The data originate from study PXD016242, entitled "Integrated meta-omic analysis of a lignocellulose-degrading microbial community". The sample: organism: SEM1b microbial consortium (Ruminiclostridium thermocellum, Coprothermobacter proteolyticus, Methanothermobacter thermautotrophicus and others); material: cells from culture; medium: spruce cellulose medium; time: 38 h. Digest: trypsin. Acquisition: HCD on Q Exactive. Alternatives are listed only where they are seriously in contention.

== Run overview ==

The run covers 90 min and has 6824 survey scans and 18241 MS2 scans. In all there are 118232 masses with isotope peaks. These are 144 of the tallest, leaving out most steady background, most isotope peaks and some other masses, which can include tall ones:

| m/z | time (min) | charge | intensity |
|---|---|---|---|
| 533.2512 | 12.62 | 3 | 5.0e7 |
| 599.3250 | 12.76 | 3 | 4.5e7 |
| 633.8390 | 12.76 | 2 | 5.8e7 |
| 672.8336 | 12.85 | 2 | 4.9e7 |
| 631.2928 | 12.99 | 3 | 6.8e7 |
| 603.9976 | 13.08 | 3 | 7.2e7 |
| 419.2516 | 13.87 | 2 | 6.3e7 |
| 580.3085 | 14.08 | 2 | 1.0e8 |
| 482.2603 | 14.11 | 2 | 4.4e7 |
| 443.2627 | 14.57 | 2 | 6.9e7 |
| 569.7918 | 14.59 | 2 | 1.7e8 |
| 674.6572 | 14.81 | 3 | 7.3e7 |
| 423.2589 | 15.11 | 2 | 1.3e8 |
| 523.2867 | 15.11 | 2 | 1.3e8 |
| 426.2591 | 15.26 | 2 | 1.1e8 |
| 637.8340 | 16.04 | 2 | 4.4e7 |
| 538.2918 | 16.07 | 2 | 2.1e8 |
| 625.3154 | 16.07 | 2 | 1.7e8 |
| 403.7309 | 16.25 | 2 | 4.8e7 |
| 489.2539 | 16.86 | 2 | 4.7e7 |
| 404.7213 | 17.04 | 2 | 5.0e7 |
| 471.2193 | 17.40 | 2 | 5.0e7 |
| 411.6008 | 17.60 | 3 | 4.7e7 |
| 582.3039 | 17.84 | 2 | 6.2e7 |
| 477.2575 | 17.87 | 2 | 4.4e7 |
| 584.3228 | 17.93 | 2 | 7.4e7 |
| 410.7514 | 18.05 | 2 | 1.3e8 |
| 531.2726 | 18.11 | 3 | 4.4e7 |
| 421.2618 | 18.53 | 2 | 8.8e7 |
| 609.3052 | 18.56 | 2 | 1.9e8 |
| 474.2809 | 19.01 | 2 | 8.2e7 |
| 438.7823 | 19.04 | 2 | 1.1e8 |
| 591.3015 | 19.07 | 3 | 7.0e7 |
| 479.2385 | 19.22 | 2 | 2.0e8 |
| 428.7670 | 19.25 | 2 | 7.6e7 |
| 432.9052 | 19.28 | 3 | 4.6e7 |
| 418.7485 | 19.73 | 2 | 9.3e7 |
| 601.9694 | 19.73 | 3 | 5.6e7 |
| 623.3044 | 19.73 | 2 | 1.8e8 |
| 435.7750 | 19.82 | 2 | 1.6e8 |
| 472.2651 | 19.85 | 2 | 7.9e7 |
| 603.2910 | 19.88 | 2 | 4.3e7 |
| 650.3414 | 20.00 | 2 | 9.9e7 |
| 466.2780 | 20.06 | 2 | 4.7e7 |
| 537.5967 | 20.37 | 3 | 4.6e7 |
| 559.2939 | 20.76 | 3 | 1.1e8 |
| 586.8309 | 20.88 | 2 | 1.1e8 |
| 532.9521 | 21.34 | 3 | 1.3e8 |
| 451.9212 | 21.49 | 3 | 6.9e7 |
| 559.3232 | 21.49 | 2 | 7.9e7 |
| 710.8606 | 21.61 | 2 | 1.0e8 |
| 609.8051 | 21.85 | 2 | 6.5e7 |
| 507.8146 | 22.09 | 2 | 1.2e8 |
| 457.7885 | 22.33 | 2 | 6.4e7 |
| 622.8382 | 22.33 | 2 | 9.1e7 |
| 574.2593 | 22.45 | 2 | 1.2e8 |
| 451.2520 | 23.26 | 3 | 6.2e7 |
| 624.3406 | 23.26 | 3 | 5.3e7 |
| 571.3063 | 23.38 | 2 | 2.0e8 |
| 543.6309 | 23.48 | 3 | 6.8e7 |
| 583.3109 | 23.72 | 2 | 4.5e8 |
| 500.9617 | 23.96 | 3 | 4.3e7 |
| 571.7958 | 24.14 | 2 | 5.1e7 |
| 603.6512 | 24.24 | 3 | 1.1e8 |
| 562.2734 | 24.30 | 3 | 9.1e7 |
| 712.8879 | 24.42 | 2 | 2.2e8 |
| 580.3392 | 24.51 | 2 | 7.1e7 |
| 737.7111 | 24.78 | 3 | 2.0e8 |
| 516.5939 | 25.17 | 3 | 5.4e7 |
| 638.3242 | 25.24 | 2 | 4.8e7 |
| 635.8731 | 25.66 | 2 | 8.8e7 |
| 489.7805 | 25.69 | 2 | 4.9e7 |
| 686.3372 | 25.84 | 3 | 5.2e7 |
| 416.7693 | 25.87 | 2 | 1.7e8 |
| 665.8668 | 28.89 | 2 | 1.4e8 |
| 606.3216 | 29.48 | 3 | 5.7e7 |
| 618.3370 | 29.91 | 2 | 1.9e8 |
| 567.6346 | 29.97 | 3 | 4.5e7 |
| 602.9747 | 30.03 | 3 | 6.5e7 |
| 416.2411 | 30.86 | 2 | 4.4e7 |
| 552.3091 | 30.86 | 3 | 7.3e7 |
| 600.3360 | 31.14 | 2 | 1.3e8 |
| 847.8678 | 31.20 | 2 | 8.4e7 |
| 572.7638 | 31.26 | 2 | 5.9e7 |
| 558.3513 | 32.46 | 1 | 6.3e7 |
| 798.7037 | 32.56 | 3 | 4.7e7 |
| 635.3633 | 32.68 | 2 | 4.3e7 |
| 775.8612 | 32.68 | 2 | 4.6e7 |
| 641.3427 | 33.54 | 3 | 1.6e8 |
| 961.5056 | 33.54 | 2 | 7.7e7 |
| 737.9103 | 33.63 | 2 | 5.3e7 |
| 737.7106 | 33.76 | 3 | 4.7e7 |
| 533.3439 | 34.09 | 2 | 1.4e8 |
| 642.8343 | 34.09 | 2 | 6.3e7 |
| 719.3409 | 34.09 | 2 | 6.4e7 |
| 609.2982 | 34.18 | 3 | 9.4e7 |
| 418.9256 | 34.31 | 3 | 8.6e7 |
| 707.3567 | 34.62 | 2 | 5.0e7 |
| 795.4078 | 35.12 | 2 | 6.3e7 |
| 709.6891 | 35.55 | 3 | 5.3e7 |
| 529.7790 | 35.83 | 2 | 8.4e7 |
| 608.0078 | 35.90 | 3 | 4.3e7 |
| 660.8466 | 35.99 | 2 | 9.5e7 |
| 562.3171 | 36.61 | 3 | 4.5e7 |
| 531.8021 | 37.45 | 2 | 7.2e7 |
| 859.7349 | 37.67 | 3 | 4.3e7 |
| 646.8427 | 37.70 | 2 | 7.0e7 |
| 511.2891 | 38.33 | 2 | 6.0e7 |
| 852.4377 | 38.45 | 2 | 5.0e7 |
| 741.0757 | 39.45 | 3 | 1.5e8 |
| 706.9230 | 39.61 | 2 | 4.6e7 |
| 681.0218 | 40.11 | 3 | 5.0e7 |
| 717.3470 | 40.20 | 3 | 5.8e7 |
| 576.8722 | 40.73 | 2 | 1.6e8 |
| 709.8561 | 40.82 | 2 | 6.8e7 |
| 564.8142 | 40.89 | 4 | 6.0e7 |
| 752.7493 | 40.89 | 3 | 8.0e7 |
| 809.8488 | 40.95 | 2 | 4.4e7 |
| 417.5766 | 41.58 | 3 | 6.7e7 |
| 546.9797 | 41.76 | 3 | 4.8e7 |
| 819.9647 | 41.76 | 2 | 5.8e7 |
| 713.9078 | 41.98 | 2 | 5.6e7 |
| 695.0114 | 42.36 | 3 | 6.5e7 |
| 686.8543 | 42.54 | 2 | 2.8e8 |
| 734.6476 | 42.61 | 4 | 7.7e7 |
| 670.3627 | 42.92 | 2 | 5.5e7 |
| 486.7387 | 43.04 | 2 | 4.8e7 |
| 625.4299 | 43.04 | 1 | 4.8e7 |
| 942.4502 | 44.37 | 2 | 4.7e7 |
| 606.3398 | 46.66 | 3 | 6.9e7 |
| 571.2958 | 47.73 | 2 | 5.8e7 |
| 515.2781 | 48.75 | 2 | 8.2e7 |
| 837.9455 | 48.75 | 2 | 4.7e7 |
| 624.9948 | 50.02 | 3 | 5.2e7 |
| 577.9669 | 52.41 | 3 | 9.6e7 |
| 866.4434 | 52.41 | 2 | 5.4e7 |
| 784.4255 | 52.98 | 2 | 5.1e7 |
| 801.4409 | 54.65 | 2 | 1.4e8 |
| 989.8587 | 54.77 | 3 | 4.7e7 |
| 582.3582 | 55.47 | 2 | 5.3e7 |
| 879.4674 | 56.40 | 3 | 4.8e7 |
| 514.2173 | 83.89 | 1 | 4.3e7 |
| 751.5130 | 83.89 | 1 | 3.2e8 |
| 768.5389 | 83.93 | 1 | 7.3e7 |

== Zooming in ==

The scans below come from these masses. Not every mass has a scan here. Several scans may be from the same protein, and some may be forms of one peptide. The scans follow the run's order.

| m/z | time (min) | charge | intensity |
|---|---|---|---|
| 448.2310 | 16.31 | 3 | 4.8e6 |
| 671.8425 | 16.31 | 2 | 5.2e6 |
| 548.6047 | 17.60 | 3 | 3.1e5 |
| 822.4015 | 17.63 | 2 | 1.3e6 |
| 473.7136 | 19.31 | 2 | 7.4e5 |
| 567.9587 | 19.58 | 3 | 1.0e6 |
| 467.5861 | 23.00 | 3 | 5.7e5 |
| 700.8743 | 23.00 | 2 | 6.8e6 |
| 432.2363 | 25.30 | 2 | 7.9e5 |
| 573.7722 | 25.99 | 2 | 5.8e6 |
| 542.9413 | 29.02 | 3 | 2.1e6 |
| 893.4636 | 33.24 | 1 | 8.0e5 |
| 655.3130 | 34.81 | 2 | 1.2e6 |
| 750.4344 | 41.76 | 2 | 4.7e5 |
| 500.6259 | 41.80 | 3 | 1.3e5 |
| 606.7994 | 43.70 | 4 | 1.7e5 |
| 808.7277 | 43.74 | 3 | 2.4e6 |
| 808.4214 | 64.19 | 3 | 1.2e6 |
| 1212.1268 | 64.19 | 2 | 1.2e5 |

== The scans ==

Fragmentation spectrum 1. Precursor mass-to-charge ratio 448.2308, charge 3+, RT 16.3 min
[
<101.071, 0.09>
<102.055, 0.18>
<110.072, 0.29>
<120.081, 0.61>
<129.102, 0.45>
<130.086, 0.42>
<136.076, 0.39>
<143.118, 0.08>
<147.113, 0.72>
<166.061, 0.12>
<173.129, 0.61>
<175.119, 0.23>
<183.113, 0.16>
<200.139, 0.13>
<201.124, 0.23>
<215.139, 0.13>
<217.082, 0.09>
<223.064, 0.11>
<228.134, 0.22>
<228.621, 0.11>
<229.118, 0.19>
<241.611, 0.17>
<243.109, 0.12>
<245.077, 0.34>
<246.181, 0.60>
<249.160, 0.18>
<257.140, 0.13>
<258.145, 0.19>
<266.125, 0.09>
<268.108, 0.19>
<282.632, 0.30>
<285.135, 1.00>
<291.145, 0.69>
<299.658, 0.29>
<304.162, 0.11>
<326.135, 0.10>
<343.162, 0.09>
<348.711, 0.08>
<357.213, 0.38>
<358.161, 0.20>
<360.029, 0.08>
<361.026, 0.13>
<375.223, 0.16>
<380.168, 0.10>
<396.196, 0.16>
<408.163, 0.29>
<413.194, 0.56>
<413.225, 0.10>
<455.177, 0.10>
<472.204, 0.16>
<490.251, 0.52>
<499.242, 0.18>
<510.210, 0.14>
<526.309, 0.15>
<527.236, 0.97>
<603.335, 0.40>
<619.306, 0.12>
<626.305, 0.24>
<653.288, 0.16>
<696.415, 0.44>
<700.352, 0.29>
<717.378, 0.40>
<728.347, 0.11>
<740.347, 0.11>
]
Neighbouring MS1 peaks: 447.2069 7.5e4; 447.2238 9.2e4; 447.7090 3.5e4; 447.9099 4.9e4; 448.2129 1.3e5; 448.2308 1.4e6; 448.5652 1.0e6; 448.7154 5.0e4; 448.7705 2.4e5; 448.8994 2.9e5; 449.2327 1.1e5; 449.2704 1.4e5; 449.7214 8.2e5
Explained peaks: 147.113 = y1 +K; 246.181 = y2 +V; 375.223 = y3 +E; 490.251 = y4 +D; 603.335 = y5 +L; 717.378 = y6 +N; 285.135 = b2 +FH; 413.194 = b3 +Q; 527.236 = b4 +N; 626.305 = b5 +V; 740.347 = b6 +N; 129.102 = y1-H2O; 130.086 = y1-NH3; 357.213 = y3-H2O; 700.352 = y6-NH3; 510.210 = b4-NH3; 257.140 = a2; 499.242 = a4; 200.139 = internal NL-CO; 201.124 = internal LD-CO; 217.082 = internal DE-CO; 228.134 = internal NL; 229.118 = internal LD; 243.109 = internal QN; 245.077 = internal DE; 266.125 = internal HQ; 343.162 = internal NLD; 358.161 = internal LDE; 380.168 = internal HQN; 472.204 = internal NLDE; 101.071 = imm Q; 102.055 = imm E; 110.072 = imm H; 120.081 = imm F
Peptide call: FHQNVNLDEVK
Assignment confidence: 99%
Protein: Glutamate dehydrogenase (COPRO5265_0158, B5Y6Y1, Coprothermobacter proteolyticus)

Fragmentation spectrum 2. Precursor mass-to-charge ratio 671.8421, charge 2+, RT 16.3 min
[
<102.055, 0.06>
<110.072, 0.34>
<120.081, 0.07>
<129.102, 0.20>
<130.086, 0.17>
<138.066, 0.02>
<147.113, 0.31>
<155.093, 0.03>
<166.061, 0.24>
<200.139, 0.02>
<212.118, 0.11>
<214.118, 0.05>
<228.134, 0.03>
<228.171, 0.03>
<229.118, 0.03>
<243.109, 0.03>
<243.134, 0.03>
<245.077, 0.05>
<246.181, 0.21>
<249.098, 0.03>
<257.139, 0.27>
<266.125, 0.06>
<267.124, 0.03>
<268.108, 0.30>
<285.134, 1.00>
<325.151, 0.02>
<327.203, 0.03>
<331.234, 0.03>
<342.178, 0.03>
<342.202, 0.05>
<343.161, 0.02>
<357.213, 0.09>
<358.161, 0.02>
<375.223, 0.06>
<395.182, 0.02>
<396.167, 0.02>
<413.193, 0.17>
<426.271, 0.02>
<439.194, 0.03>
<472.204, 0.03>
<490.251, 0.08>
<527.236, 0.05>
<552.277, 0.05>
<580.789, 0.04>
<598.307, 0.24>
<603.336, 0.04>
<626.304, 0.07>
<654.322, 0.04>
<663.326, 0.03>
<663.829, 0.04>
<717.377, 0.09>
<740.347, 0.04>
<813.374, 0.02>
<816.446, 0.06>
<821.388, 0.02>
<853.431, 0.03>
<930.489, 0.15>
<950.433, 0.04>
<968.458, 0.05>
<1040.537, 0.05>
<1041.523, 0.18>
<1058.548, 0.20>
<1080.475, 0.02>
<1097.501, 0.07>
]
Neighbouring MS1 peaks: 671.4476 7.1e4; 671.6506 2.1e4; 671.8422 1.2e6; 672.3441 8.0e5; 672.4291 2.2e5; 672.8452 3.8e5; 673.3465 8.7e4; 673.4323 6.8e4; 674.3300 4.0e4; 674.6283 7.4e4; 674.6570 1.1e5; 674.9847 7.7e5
The same neutral mass as scan 1, at another charge and at about the same time. Recurring here: that scan's b5, b6, y1, y2, y3, y4, y5 and y6.
Explained peaks: 147.113 = y1 +K; 246.181 = y2 +V; 375.223 = y3 +E; 490.251 = y4 +D; 603.336 = y5 +L; 717.377 = y6 +N; 816.446 = y7 +V; 930.489 = y8 +N; 1058.548 = y9 +Q; 598.307 = y10++ +H; 285.134 = b2 +FH; 413.193 = b3 +Q; 527.236 = b4 +N; 626.304 = b5 +V; 740.347 = b6 +N; 853.431 = b7 +L; 968.458 = b8 +D; 1097.501 = b9 +E; 129.102 = y1-H2O; 130.086 = y1-NH3; 228.171 = y2-H2O; 357.213 = y3-H2O; 1040.537 = y9-H2O; 1041.523 = y9-NH3; 267.124 = b2-H2O; 395.182 = b3-H2O; 396.167 = b3-NH3; 1080.475 = b9-NH3; 257.139 = a2; 663.326 = precursor-NH3++; 200.139 = internal NL-CO; 214.118 = internal NV; 228.134 = internal NL; 229.118 = internal LD; 243.109 = internal QN; 245.077 = internal DE; 266.125 = internal HQ; 327.203 = internal VNL; 342.178 = internal QNV; 343.161 = internal NLD; 358.161 = internal LDE; 472.204 = internal NLDE; 102.055 = imm E; 110.072 = imm H; 120.081 = imm F; 663.829 = precursor-NH3++ iso1
Peptide call: FHQNVNLDEVK
Assignment confidence: 99%
Protein: Glutamate dehydrogenase (COPRO5265_0158, B5Y6Y1, Coprothermobacter proteolyticus)

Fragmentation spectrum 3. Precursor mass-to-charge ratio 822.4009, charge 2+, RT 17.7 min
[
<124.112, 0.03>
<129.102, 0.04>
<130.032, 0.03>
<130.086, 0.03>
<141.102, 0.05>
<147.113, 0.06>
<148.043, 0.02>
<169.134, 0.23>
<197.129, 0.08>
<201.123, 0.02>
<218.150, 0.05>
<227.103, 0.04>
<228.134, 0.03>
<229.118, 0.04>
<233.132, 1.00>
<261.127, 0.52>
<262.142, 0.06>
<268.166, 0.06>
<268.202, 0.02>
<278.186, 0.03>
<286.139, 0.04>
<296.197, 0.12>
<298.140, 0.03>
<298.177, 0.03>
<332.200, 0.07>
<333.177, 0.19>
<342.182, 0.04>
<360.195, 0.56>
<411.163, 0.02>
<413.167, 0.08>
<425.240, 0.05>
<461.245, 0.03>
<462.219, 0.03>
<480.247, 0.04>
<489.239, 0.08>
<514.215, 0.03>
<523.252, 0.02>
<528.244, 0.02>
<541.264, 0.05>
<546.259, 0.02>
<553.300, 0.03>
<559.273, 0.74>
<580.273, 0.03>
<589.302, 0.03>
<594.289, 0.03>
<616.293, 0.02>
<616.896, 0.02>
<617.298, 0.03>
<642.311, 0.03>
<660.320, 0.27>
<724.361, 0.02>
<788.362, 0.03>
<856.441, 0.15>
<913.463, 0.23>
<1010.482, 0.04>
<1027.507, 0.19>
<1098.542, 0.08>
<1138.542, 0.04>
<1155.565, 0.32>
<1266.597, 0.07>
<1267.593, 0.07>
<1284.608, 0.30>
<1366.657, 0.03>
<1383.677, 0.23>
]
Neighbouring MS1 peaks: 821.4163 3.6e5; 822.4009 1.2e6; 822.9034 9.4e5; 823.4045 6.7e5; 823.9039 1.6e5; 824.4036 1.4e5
Explained peaks: 147.113 = y1 +K; 262.142 = y2 +D; 333.177 = y3 +A; 462.219 = y4 +E; 559.273 = y5 +P; 660.320 = y6 +T; 856.441 = y8 +PV; 913.463 = y9 +G; 1027.507 = y10 +N; 1098.542 = y11 +A; 1155.565 = y12 +G; 1284.608 = y13 +E; 1383.677 = y14 +V; 261.127 = b2 +M[Oxidation]I; 360.195 = b3 +V; 489.239 = b4 +E; 546.259 = b5 +G; 617.298 = b6 +A; 788.362 = b8 +NG; 129.102 = y1-H2O; 130.086 = y1-NH3; 541.264 = y5-H2O; 642.311 = y6-H2O; 1010.482 = y10-NH3; 1138.542 = y12-NH3; 1266.597 = y13-H2O; 1366.657 = y14-NH3; 197.129 = b2-CH4SO; 296.197 = b3-CH4SO; 342.182 = b3-H2O; 425.240 = b4-CH4SO; 528.244 = b5-H2O; 553.300 = b6-CH4SO; 724.361 = b8-CH4SO; 233.132 = a2; 332.200 = a3; 461.245 = a4; 589.302 = a6; 201.123 = internal VT; 227.103 = internal PE; 229.118 = internal VE; 286.139 = internal VEG; 298.140 = internal PEA; 298.177 = internal PVT; 413.167 = internal PEAD; 1267.593 = y13-H2O iso1
Peptide call: M[Oxidation]IVEGANGPVTPEADK
Assignment confidence: 99%
Protein: Glutamate dehydrogenase (COPRO5265_0158, B5Y6Y1, Coprothermobacter proteolyticus)

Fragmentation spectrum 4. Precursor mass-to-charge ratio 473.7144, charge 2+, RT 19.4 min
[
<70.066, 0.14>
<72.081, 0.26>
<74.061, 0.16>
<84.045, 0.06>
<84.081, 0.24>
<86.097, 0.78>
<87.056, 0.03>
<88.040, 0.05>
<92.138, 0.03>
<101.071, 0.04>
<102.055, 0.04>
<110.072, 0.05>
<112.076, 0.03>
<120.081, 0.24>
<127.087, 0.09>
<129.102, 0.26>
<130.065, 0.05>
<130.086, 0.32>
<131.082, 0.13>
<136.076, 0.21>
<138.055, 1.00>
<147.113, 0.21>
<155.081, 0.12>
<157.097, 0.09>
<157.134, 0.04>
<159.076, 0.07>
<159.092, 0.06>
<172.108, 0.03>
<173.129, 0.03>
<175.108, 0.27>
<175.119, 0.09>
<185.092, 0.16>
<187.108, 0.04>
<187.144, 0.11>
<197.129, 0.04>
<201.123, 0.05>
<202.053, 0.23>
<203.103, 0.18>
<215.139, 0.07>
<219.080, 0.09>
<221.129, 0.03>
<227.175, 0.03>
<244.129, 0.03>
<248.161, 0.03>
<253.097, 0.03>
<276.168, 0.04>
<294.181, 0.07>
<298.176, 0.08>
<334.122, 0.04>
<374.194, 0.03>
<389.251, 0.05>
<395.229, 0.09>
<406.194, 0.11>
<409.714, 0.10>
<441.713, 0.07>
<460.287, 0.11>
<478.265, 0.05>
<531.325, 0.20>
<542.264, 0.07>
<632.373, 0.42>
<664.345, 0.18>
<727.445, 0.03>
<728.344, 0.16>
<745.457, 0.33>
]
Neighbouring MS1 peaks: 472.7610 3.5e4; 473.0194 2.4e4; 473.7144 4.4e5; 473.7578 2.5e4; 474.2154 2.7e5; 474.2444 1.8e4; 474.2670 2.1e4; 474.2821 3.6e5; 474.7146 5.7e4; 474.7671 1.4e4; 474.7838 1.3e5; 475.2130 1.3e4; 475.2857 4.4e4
Explained peaks: 147.113 = y1 +K; 294.181 = y2 +F; 395.229 = y3 +T; 542.264 = y4 +M[Oxidation]; 728.344 = y5 +W; 219.080 = b2 +SM; 129.102 = y1-H2O; 130.086 = y1-NH3; 478.265 = y4-CH4SO; 664.345 = y5-CH4SO; 441.713 = precursor-CH4SO++; 74.061 = imm T; 84.081 = imm K-NH3; 120.081 = imm F; 159.092 = imm W
Peptide call: SMWM[Oxidation]TFK
Assignment confidence: 90%
Protein: Glutamate dehydrogenase (COPRO5265_0158, B5Y6Y1, Coprothermobacter proteolyticus)

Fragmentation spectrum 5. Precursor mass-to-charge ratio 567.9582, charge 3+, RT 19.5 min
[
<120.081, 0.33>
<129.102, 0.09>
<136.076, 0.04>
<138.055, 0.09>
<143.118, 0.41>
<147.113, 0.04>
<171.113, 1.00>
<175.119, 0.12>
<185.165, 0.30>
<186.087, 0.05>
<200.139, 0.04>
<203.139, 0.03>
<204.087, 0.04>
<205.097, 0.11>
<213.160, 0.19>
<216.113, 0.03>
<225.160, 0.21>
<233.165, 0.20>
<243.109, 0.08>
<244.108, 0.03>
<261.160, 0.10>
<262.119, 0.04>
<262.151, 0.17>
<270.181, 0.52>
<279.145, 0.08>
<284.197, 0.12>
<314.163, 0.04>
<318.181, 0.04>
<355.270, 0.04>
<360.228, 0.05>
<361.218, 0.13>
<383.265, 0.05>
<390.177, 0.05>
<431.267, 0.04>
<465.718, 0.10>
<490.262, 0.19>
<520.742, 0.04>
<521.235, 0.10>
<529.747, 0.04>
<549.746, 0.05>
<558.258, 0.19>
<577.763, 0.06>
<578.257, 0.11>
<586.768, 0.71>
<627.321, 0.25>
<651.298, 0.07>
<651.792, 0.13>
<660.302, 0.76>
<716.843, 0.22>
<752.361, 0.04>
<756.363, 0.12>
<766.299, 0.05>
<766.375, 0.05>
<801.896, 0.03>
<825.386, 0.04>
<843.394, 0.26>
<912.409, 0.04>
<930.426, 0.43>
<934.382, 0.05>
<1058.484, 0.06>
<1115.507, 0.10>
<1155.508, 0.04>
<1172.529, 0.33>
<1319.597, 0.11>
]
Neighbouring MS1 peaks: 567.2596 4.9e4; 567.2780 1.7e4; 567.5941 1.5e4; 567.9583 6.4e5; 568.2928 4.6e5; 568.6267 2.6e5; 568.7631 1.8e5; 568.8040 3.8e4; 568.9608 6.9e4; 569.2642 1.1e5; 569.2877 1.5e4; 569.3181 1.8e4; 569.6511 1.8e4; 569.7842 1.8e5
Explained peaks: 175.119 = y1 +R; 262.151 = y2 +S; 361.218 = y3 +V; 490.262 = y4 +E; 627.321 = y5 +H; 314.163 = y5++; 756.363 = y6 +E; 843.394 = y7 +S; 930.426 = y8 +S; 465.718 = y8++; 1058.484 = y9 +Q; 529.747 = y9++; 1115.507 = y10 +G; 558.258 = y10++; 1172.529 = y11 +G; 586.768 = y11++; 1319.597 = y12 +F; 660.302 = y12++; 716.843 = y13++ +I; 801.896 = y15++ +LG; 213.160 = b2 +VL; 270.181 = b3 +G; 383.265 = b4 +I; 825.386 = y7-H2O; 912.409 = y8-H2O; 520.742 = y9-H2O++; 521.235 = y9-NH3++; 549.746 = y10-NH3++; 1155.508 = y11-NH3; 577.763 = y11-H2O++; 578.257 = y11-NH3++; 651.298 = y12-H2O++; 651.792 = y12-NH3++; 185.165 = a2; 355.270 = a4; 143.118 = internal LG-CO; 171.113 = internal LG; 186.087 = internal GQ; 205.097 = internal FG; 233.165 = internal IF-CO; 243.109 = internal GGQ; 261.160 = internal IF; 262.119 = internal FGG; 284.197 = internal LGI; 318.181 = internal GIF; 390.177 = internal FGGQ; 431.267 = internal LGIF; 120.081 = imm F
Peptide call: VLGIFGGQSSEHEVSR
Assignment confidence: 75%

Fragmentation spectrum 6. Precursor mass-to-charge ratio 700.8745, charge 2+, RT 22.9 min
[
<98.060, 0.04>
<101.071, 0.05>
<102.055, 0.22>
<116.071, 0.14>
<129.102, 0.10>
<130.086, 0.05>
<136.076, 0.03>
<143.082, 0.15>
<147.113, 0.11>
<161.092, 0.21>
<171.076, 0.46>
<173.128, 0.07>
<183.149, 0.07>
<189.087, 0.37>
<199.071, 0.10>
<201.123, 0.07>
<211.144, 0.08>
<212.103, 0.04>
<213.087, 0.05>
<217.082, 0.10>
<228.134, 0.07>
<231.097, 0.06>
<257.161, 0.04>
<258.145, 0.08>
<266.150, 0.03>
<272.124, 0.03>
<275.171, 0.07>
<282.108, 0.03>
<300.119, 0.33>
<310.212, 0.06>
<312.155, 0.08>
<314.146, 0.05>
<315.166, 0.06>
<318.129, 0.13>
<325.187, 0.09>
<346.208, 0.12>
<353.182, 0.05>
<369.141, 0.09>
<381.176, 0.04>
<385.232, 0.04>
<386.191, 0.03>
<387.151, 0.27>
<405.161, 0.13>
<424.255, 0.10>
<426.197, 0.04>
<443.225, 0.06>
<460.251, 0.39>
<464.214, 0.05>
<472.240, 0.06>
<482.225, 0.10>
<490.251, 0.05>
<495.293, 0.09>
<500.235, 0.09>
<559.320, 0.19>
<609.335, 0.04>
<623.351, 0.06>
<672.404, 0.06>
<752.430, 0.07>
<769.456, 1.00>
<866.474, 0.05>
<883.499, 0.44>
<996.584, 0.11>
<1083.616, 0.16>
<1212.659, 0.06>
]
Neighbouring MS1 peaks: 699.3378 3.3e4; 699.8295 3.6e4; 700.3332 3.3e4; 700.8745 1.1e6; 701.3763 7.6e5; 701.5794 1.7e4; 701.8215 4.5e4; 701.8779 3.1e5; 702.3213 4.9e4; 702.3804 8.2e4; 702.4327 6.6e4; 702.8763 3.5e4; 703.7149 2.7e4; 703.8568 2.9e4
Explained peaks: 147.113 = y1 +K; 275.171 = y2 +Q; 346.208 = y3 +A; 460.251 = y4 +N; 559.320 = y5 +V; 672.404 = y6 +L; 769.456 = y7 +P; 385.232 = y7++; 883.499 = y8 +N; 996.584 = y9 +L; 1083.616 = y10 +S; 1212.659 = y11 +E; 189.087 = b2 +ST; 318.129 = b3 +E; 405.161 = b4 +S; 129.102 = y1-H2O; 130.086 = y1-NH3; 257.161 = y2-H2O; 258.145 = y2-NH3; 443.225 = y4-NH3; 752.430 = y7-NH3; 866.474 = y8-NH3; 171.076 = b2-H2O; 300.119 = b3-H2O; 387.151 = b4-H2O; 500.235 = b5-H2O; 161.092 = a2; 173.128 = internal SL-CO; 183.149 = internal PL-CO; 199.071 = internal ES-H2O; 201.123 = internal SL; 211.144 = internal PL; 212.103 = internal NP; 213.087 = internal TE-H2O; 217.082 = internal ES; 228.134 = internal LN; 231.097 = internal TE; 310.212 = internal PLV; 314.146 = internal NAQ; 315.166 = internal SLN; 325.187 = internal LNP; 424.255 = internal NPLV; 495.293 = internal PLVNA; 623.351 = internal PLVNAQ; 101.071 = imm Q; 102.055 = imm E
Peptide call: STESLNPLVNAQK
Assignment confidence: 99%
Protein: Glutamate dehydrogenase (COPRO5265_0158, B5Y6Y1, Coprothermobacter proteolyticus)

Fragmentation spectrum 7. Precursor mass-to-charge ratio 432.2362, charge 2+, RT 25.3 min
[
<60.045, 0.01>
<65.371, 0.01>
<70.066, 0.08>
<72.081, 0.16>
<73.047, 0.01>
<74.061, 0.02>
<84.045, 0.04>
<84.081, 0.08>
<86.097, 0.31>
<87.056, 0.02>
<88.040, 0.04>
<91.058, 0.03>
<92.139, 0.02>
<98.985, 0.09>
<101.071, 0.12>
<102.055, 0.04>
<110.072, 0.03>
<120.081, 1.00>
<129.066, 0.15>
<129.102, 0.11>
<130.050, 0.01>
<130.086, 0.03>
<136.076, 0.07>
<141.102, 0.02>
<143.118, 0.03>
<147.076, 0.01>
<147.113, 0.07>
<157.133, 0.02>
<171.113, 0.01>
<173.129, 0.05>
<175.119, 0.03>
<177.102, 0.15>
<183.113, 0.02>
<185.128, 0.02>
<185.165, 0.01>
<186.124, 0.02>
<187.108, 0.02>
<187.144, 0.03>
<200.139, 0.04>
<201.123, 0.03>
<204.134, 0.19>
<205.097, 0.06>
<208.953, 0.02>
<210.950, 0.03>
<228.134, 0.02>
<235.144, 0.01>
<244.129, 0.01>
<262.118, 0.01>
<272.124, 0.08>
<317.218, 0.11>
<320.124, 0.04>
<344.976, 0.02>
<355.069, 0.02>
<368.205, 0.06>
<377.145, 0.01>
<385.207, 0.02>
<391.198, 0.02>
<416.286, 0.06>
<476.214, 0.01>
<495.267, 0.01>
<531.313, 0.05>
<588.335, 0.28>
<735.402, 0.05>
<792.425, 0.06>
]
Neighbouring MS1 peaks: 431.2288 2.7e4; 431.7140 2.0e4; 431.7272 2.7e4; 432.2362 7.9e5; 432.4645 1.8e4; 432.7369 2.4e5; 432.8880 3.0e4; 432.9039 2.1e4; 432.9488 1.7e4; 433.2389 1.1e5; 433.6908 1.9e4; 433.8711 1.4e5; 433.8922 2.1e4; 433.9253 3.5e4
Explained peaks: 147.113 = y1 +K; 204.134 = y2 +G; 317.218 = y3 +I; 416.286 = y4 +V; 531.313 = y5 +D; 588.335 = y6 +G; 735.402 = y7 +F; 368.205 = y7++; 792.425 = y8 +G; 129.066 = b2 +AG; 129.102 = y1-H2O; 130.086 = y1-NH3; 186.124 = y2-H2O; 187.108 = y2-NH3; 101.071 = a2; 143.118 = internal IG-CO; 171.113 = internal IG; 177.102 = internal GF-CO; 205.097 = internal GF; 262.118 = internal GFG; 272.124 = internal GDV; 320.124 = internal FGD; 377.145 = internal GFGD; 385.207 = internal GDVI; 72.081 = imm V; 84.081 = imm K-NH3; 86.097 = imm L/I; 88.040 = imm D; 120.081 = imm F
Peptide call: AGFGDVIGK
Assignment confidence: 99%
Protein: Glycerol-1-phosphate dehydrogenase [NAD(P)+] (egsA3, L7VQF1, Thermoclostridium stercorarium)

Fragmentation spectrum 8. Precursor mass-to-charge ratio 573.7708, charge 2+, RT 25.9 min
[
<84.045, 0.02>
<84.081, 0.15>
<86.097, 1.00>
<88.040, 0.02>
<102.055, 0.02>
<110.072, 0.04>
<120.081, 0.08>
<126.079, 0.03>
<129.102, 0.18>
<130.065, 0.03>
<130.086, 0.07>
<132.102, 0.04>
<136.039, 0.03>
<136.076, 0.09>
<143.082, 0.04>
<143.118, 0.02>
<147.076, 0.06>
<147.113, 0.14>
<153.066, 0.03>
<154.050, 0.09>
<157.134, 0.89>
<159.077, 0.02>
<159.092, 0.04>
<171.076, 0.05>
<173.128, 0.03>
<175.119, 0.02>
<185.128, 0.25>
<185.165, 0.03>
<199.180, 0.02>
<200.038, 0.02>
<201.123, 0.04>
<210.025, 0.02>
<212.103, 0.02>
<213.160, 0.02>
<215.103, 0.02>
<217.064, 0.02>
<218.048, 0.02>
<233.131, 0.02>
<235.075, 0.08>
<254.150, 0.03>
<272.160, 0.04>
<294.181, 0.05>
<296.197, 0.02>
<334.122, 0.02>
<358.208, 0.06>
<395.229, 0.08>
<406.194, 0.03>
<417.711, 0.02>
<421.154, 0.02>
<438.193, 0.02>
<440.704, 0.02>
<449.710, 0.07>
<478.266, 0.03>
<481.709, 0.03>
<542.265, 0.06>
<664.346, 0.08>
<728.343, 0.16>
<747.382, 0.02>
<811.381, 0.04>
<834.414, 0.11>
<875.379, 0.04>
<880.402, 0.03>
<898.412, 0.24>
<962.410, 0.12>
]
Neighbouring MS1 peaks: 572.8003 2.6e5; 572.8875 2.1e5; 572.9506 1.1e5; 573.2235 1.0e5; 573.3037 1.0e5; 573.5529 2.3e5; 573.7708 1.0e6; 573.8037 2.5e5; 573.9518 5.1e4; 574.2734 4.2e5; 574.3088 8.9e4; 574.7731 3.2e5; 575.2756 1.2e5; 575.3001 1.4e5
Against scan 4, the neutral mass is about 200.11 Da heavier. Shared peaks include that scan's y1, y2, y3, y4 and y5.
Explained peaks: 147.113 = y1 +K; 294.181 = y2 +F; 395.229 = y3 +T; 542.265 = y4 +M[Oxidation]; 728.343 = y5 +W; 875.379 = y6 +M[Oxidation]; 438.193 = y6++; 962.410 = y7 +S; 481.709 = y7++; 185.128 = b2 +AL; 272.160 = b3 +S; 129.102 = y1-H2O; 130.086 = y1-NH3; 478.266 = y4-CH4SO; 664.346 = y5-CH4SO; 811.381 = y6-CH4SO; 406.194 = y6-CH4SO++; 898.412 = y7-CH4SO; 449.710 = y7-CH4SO++; 254.150 = b3-H2O; 157.134 = a2; 173.128 = internal LS-CO; 201.123 = internal LS; 217.064 = internal SM[Oxidation]-H2O; 235.075 = internal SM[Oxidation]; 334.122 = internal M[Oxidation]W; 421.154 = internal SM[Oxidation]W; 84.081 = imm K-NH3; 86.097 = imm L/I; 120.081 = imm F; 159.092 = imm W
Peptide call: ALSM[Oxidation]WM[Oxidation]TFK
Assignment confidence: 99%
Protein: Glutamate dehydrogenase (COPRO5265_0158, B5Y6Y1, Coprothermobacter proteolyticus)

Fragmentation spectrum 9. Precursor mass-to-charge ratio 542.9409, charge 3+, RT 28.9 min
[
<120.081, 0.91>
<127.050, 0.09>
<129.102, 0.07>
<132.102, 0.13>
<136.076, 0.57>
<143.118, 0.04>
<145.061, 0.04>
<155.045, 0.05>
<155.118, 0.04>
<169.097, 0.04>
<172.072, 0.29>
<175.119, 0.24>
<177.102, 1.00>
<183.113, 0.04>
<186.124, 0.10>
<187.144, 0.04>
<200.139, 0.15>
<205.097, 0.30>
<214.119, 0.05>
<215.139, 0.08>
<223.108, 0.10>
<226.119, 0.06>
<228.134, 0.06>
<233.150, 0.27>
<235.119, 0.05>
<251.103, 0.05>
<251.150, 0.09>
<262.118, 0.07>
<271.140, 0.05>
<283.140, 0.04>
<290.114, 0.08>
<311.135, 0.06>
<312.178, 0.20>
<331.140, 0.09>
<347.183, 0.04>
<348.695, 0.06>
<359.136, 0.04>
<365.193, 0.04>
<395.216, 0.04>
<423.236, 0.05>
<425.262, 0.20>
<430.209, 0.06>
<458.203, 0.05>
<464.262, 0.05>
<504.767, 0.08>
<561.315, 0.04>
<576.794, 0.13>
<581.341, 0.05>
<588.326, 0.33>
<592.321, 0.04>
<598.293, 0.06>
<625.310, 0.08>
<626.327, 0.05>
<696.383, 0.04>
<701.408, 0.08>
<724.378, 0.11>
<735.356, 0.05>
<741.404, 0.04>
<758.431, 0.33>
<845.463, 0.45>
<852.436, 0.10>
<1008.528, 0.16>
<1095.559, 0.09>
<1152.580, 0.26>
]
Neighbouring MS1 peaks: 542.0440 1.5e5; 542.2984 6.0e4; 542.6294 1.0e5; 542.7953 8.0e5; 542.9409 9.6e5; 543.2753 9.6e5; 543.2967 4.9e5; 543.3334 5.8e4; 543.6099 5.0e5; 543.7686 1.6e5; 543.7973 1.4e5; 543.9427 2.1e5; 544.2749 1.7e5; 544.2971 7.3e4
Explained peaks: 175.119 = y1 +R; 312.178 = y2 +H; 425.262 = y3 +L; 588.326 = y4 +Y; 701.408 = y5 +L; 758.431 = y6 +G; 845.463 = y7 +S; 423.236 = y7++; 1008.528 = y8 +Y; 504.767 = y8++; 1095.559 = y9 +S; 1152.580 = y10 +G; 576.794 = y10++; 626.327 = y11++ +V; 205.097 = b2 +GF; 262.118 = b3 +G; 741.404 = y6-NH3; 359.136 = b4-NH3; 458.203 = b5-NH3; 177.102 = a2; 127.050 = internal GS-H2O; 145.061 = internal GS; 172.072 = internal GN; 186.124 = internal NV-CO; 214.119 = internal NV; 223.108 = internal SY-CO; 251.103 = internal SY; 251.150 = internal LH; 271.140 = internal GNV; 120.081 = imm F; 136.076 = imm Y
Peptide call: GFGNVGSYSGLYLHR
Assignment confidence: 99%
Protein: Glutamate dehydrogenase (COPRO5265_0158, B5Y6Y1, Coprothermobacter proteolyticus)

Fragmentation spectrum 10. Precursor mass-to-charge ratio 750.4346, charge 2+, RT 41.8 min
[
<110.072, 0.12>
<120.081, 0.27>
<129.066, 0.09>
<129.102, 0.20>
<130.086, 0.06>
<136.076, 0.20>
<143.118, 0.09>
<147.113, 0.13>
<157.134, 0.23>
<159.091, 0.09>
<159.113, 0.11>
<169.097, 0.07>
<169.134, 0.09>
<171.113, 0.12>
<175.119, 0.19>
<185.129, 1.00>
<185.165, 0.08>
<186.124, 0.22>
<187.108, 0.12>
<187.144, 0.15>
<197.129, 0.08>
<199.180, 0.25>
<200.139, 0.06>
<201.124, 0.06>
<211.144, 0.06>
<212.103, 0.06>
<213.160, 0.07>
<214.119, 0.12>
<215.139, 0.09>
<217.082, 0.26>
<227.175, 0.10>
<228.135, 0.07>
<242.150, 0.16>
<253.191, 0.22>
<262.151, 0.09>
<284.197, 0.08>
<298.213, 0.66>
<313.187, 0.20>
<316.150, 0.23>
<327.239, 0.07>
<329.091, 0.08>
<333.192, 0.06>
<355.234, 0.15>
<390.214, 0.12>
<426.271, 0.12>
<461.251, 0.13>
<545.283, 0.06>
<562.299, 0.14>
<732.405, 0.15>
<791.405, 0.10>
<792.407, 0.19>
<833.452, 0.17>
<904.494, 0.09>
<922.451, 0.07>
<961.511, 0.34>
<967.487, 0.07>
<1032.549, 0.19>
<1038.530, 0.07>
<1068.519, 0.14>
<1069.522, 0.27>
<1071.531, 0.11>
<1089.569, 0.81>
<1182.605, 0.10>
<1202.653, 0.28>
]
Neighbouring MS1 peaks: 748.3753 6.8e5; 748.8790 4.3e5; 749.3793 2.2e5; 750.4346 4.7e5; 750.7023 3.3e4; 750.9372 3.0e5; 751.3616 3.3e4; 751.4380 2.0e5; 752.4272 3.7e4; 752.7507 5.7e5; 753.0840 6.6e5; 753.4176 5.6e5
Explained peaks: 147.113 = y1 +K; 333.192 = y2 +W; 390.214 = y3 +G; 461.251 = y4 +A; 562.299 = y5 +T; 732.405 = y7 +GL; 833.452 = y8 +T; 904.494 = y9 +A; 961.511 = y10 +G; 1032.549 = y11 +A; 1089.569 = y12 +G; 545.283 = y12++; 1202.653 = y13 +I; 185.129 = b2 +IA; 298.213 = b3 +I; 129.102 = y1-H2O; 130.086 = y1-NH3; 157.134 = a2; 129.066 = internal GA; 143.118 = internal IG-CO; 171.113 = internal IG; 187.144 = internal LT-CO; 197.129 = internal LT-H2O; 199.180 = internal II-CO; 215.139 = internal LT; 227.175 = internal II; 242.150 = internal IGA; 284.197 = internal IIG; 355.234 = internal AIIG; 159.091 = imm W
Peptide call: IAIIGAGATGLTAGWK
Assignment confidence: 99%
Protein: Amine oxidase (Cst_c14210, L7VNQ4, Thermoclostridium stercorarium)

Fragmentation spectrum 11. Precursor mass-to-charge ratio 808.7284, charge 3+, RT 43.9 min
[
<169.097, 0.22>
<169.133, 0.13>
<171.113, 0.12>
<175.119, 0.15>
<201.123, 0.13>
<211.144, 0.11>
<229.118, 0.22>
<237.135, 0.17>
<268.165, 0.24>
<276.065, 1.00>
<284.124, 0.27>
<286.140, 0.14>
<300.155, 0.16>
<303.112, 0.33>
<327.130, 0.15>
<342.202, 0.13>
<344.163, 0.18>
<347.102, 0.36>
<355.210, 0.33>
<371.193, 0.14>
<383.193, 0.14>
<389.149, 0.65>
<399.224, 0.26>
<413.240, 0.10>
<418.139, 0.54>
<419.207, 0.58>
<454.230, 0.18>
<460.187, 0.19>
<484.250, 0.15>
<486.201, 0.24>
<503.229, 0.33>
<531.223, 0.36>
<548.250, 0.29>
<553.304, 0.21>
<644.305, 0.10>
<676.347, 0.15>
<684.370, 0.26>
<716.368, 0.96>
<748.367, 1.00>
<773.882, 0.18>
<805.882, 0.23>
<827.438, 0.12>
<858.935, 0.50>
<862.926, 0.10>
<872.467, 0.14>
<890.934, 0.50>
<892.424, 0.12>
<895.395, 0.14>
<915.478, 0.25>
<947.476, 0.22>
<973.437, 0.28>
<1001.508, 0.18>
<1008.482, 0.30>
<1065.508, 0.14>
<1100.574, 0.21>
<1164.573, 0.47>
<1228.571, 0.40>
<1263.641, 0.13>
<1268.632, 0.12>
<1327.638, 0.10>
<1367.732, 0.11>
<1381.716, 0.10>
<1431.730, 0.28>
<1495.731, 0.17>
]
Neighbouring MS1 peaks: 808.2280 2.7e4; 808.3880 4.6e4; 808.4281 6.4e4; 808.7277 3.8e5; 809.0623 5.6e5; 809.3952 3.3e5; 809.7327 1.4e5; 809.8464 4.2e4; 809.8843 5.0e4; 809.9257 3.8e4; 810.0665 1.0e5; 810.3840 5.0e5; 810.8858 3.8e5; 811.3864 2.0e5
Explained peaks: 175.119 = y1 +R; 419.207 = y3 +PM[Oxidation]; 548.250 = y4 +E; 676.347 = y5 +K; 1065.508 = y8 +EM[Oxidation]L; 1228.571 = y9 +Y; 1327.638 = y10 +V; 1495.731 = y12 +PA; 748.367 = y12++; 805.882 = y13++ +D; 890.934 = y15++ +GL; 947.476 = y16++ +L; 303.112 = b3 +AAC[Carbamidomethyl]; 418.139 = b4 +D; 531.223 = b5 +L; 644.305 = b6 +L; 355.210 = y3-CH4SO; 484.250 = y4-CH4SO; 872.467 = y7-CH4SO; 1001.508 = y8-CH4SO; 1164.573 = y9-CH4SO; 1263.641 = y10-CH4SO; 1431.730 = y12-CH4SO; 716.368 = y12-CH4SO++; 773.882 = y13-CH4SO++; 858.935 = y15-CH4SO++; 915.478 = y16-CH4SO++; 1008.482 = b10-H2O; 503.229 = a5; 268.165 = internal PAV; 284.124 = internal DPA; 286.140 = internal GLD; 342.202 = internal DLL; 347.102 = internal AC[Carbamidomethyl]D; 383.193 = internal GLDP; 389.149 = internal C[Carbamidomethyl]DL; 399.224 = internal DLLG; 460.187 = internal AC[Carbamidomethyl]DL
Peptide call: AAC[Carbamidomethyl]DLLGLDPAVYEM[Oxidation]LKEPM[Oxidation]R
Assignment confidence: 99%
Protein: Glutamate dehydrogenase (COPRO5265_0158, B5Y6Y1, Coprothermobacter proteolyticus)

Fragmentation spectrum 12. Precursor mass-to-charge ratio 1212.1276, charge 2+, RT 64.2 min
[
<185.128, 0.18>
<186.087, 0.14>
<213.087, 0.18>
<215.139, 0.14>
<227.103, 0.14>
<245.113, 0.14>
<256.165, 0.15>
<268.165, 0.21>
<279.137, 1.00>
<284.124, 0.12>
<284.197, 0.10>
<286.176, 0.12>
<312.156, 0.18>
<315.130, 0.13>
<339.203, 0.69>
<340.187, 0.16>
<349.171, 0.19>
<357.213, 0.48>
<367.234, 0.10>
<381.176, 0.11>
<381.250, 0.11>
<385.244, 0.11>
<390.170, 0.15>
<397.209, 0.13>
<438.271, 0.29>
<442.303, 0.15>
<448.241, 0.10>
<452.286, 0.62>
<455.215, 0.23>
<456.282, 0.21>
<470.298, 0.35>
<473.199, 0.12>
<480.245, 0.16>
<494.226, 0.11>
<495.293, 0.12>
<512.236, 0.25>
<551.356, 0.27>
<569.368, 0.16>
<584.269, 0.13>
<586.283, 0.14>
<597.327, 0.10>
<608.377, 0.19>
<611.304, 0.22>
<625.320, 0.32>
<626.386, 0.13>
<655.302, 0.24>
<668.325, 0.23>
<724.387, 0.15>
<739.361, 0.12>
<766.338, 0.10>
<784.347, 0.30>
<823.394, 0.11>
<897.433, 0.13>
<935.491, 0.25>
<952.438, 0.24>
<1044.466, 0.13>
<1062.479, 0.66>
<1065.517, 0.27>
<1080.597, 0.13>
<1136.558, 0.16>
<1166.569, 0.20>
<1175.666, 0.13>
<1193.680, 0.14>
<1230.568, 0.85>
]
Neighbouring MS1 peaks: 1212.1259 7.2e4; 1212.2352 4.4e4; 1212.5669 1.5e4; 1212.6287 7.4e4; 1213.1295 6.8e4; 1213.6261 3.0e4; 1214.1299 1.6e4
Explained peaks: 279.137 = y2 +IM[Oxidation]; 1062.479 = y10; 1230.568 = y12 +PA; 185.128 = b2 +AI; 256.165 = b3 +A; 357.213 = b4 +T; 470.298 = b5 +I; 569.368 = b6 +V; 626.386 = b7 +G; 1080.597 = b11; 1193.680 = b12 +I; 215.139 = y2-CH4SO; 390.170 = y3-H2O; 1044.466 = y10-H2O; 1166.569 = y12-CH4SO; 339.203 = b4-H2O; 452.286 = b5-H2O; 551.356 = b6-H2O; 608.377 = b7-H2O; 1175.666 = b12-H2O; 442.303 = a5; 186.087 = internal NA; 213.087 = internal PD; 227.103 = internal PE; 268.165 = internal IAT-H2O; 284.124 = internal GPE; 286.176 = internal IAT; 312.156 = internal PDV; 315.130 = internal NAE; 340.187 = internal PEL; 367.234 = internal IVGP; 381.176 = internal PAPD; 385.244 = internal ATIV; 397.209 = internal GPEL; 455.215 = internal PELD; 480.245 = internal PAPDV; 584.269 = internal PDVGTN
Peptide call: AIATIVGPELDIPAPDVGTNAEIM[Oxidation]
Assignment confidence: 90%
Protein: Glutamate dehydrogenase (COPRO5265_0158, B5Y6Y1, Coprothermobacter proteolyticus)

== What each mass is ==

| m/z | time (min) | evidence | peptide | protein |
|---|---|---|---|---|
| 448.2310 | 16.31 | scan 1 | FHQNVNLDEVK | Glutamate dehydrogenase (B5Y6Y1) |
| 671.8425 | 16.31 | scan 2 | FHQNVNLDEVK | Glutamate dehydrogenase (B5Y6Y1) |
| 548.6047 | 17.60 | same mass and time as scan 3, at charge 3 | M[Oxidation]IVEGANGPVTPEADK | Glutamate dehydrogenase (B5Y6Y1) |
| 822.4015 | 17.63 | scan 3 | M[Oxidation]IVEGANGPVTPEADK | Glutamate dehydrogenase (B5Y6Y1) |
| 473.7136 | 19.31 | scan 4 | SMWM[Oxidation]TFK | Glutamate dehydrogenase (B5Y6Y1) |
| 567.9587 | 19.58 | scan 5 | VLGIFGGQSSEHEVSR (uncertain) | - |
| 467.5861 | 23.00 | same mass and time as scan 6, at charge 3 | STESLNPLVNAQK | Glutamate dehydrogenase (B5Y6Y1) |
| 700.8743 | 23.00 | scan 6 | STESLNPLVNAQK | Glutamate dehydrogenase (B5Y6Y1) |
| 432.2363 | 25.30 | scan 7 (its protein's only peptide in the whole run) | AGFGDVIGK | egsA3 (rests on one peptide) |
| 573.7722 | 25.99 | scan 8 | ALSM[Oxidation]WM[Oxidation]TFK | Glutamate dehydrogenase (B5Y6Y1) |
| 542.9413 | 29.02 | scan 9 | GFGNVGSYSGLYLHR | Glutamate dehydrogenase (B5Y6Y1) |
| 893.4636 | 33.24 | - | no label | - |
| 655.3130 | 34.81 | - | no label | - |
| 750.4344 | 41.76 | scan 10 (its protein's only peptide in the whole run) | IAIIGAGATGLTAGWK | Amine oxidase (L7VNQ4) (rests on one peptide) |
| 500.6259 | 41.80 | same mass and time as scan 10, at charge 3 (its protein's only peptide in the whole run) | IAIIGAGATGLTAGWK | Amine oxidase (L7VNQ4) (rests on one peptide) |
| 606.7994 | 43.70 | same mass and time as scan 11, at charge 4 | AAC[Carbamidomethyl]DLLGLDPAVYEM[Oxidation]LKEPM[Oxidation]R | Glutamate dehydrogenase (B5Y6Y1) |
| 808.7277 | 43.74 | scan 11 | AAC[Carbamidomethyl]DLLGLDPAVYEM[Oxidation]LKEPM[Oxidation]R | Glutamate dehydrogenase (B5Y6Y1) |
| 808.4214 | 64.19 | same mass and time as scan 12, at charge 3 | AIATIVGPELDIPAPDVGTNAEIM[Oxidation] | Glutamate dehydrogenase (B5Y6Y1) |
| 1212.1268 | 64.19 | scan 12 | AIATIVGPELDIPAPDVGTNAEIM[Oxidation] | Glutamate dehydrogenase (B5Y6Y1) |

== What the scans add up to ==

- Scans 1, 2, 3, 4, 6, 8, 9, 11 and 12: 8 peptides of Glutamate dehydrogenase (COPRO5265_0158, B5Y6Y1, Coprothermobacter proteolyticus). These scans cover residues 2-14, 18-38, 76-95, 132-155, 219-233 and 312-327 of its 416 residues.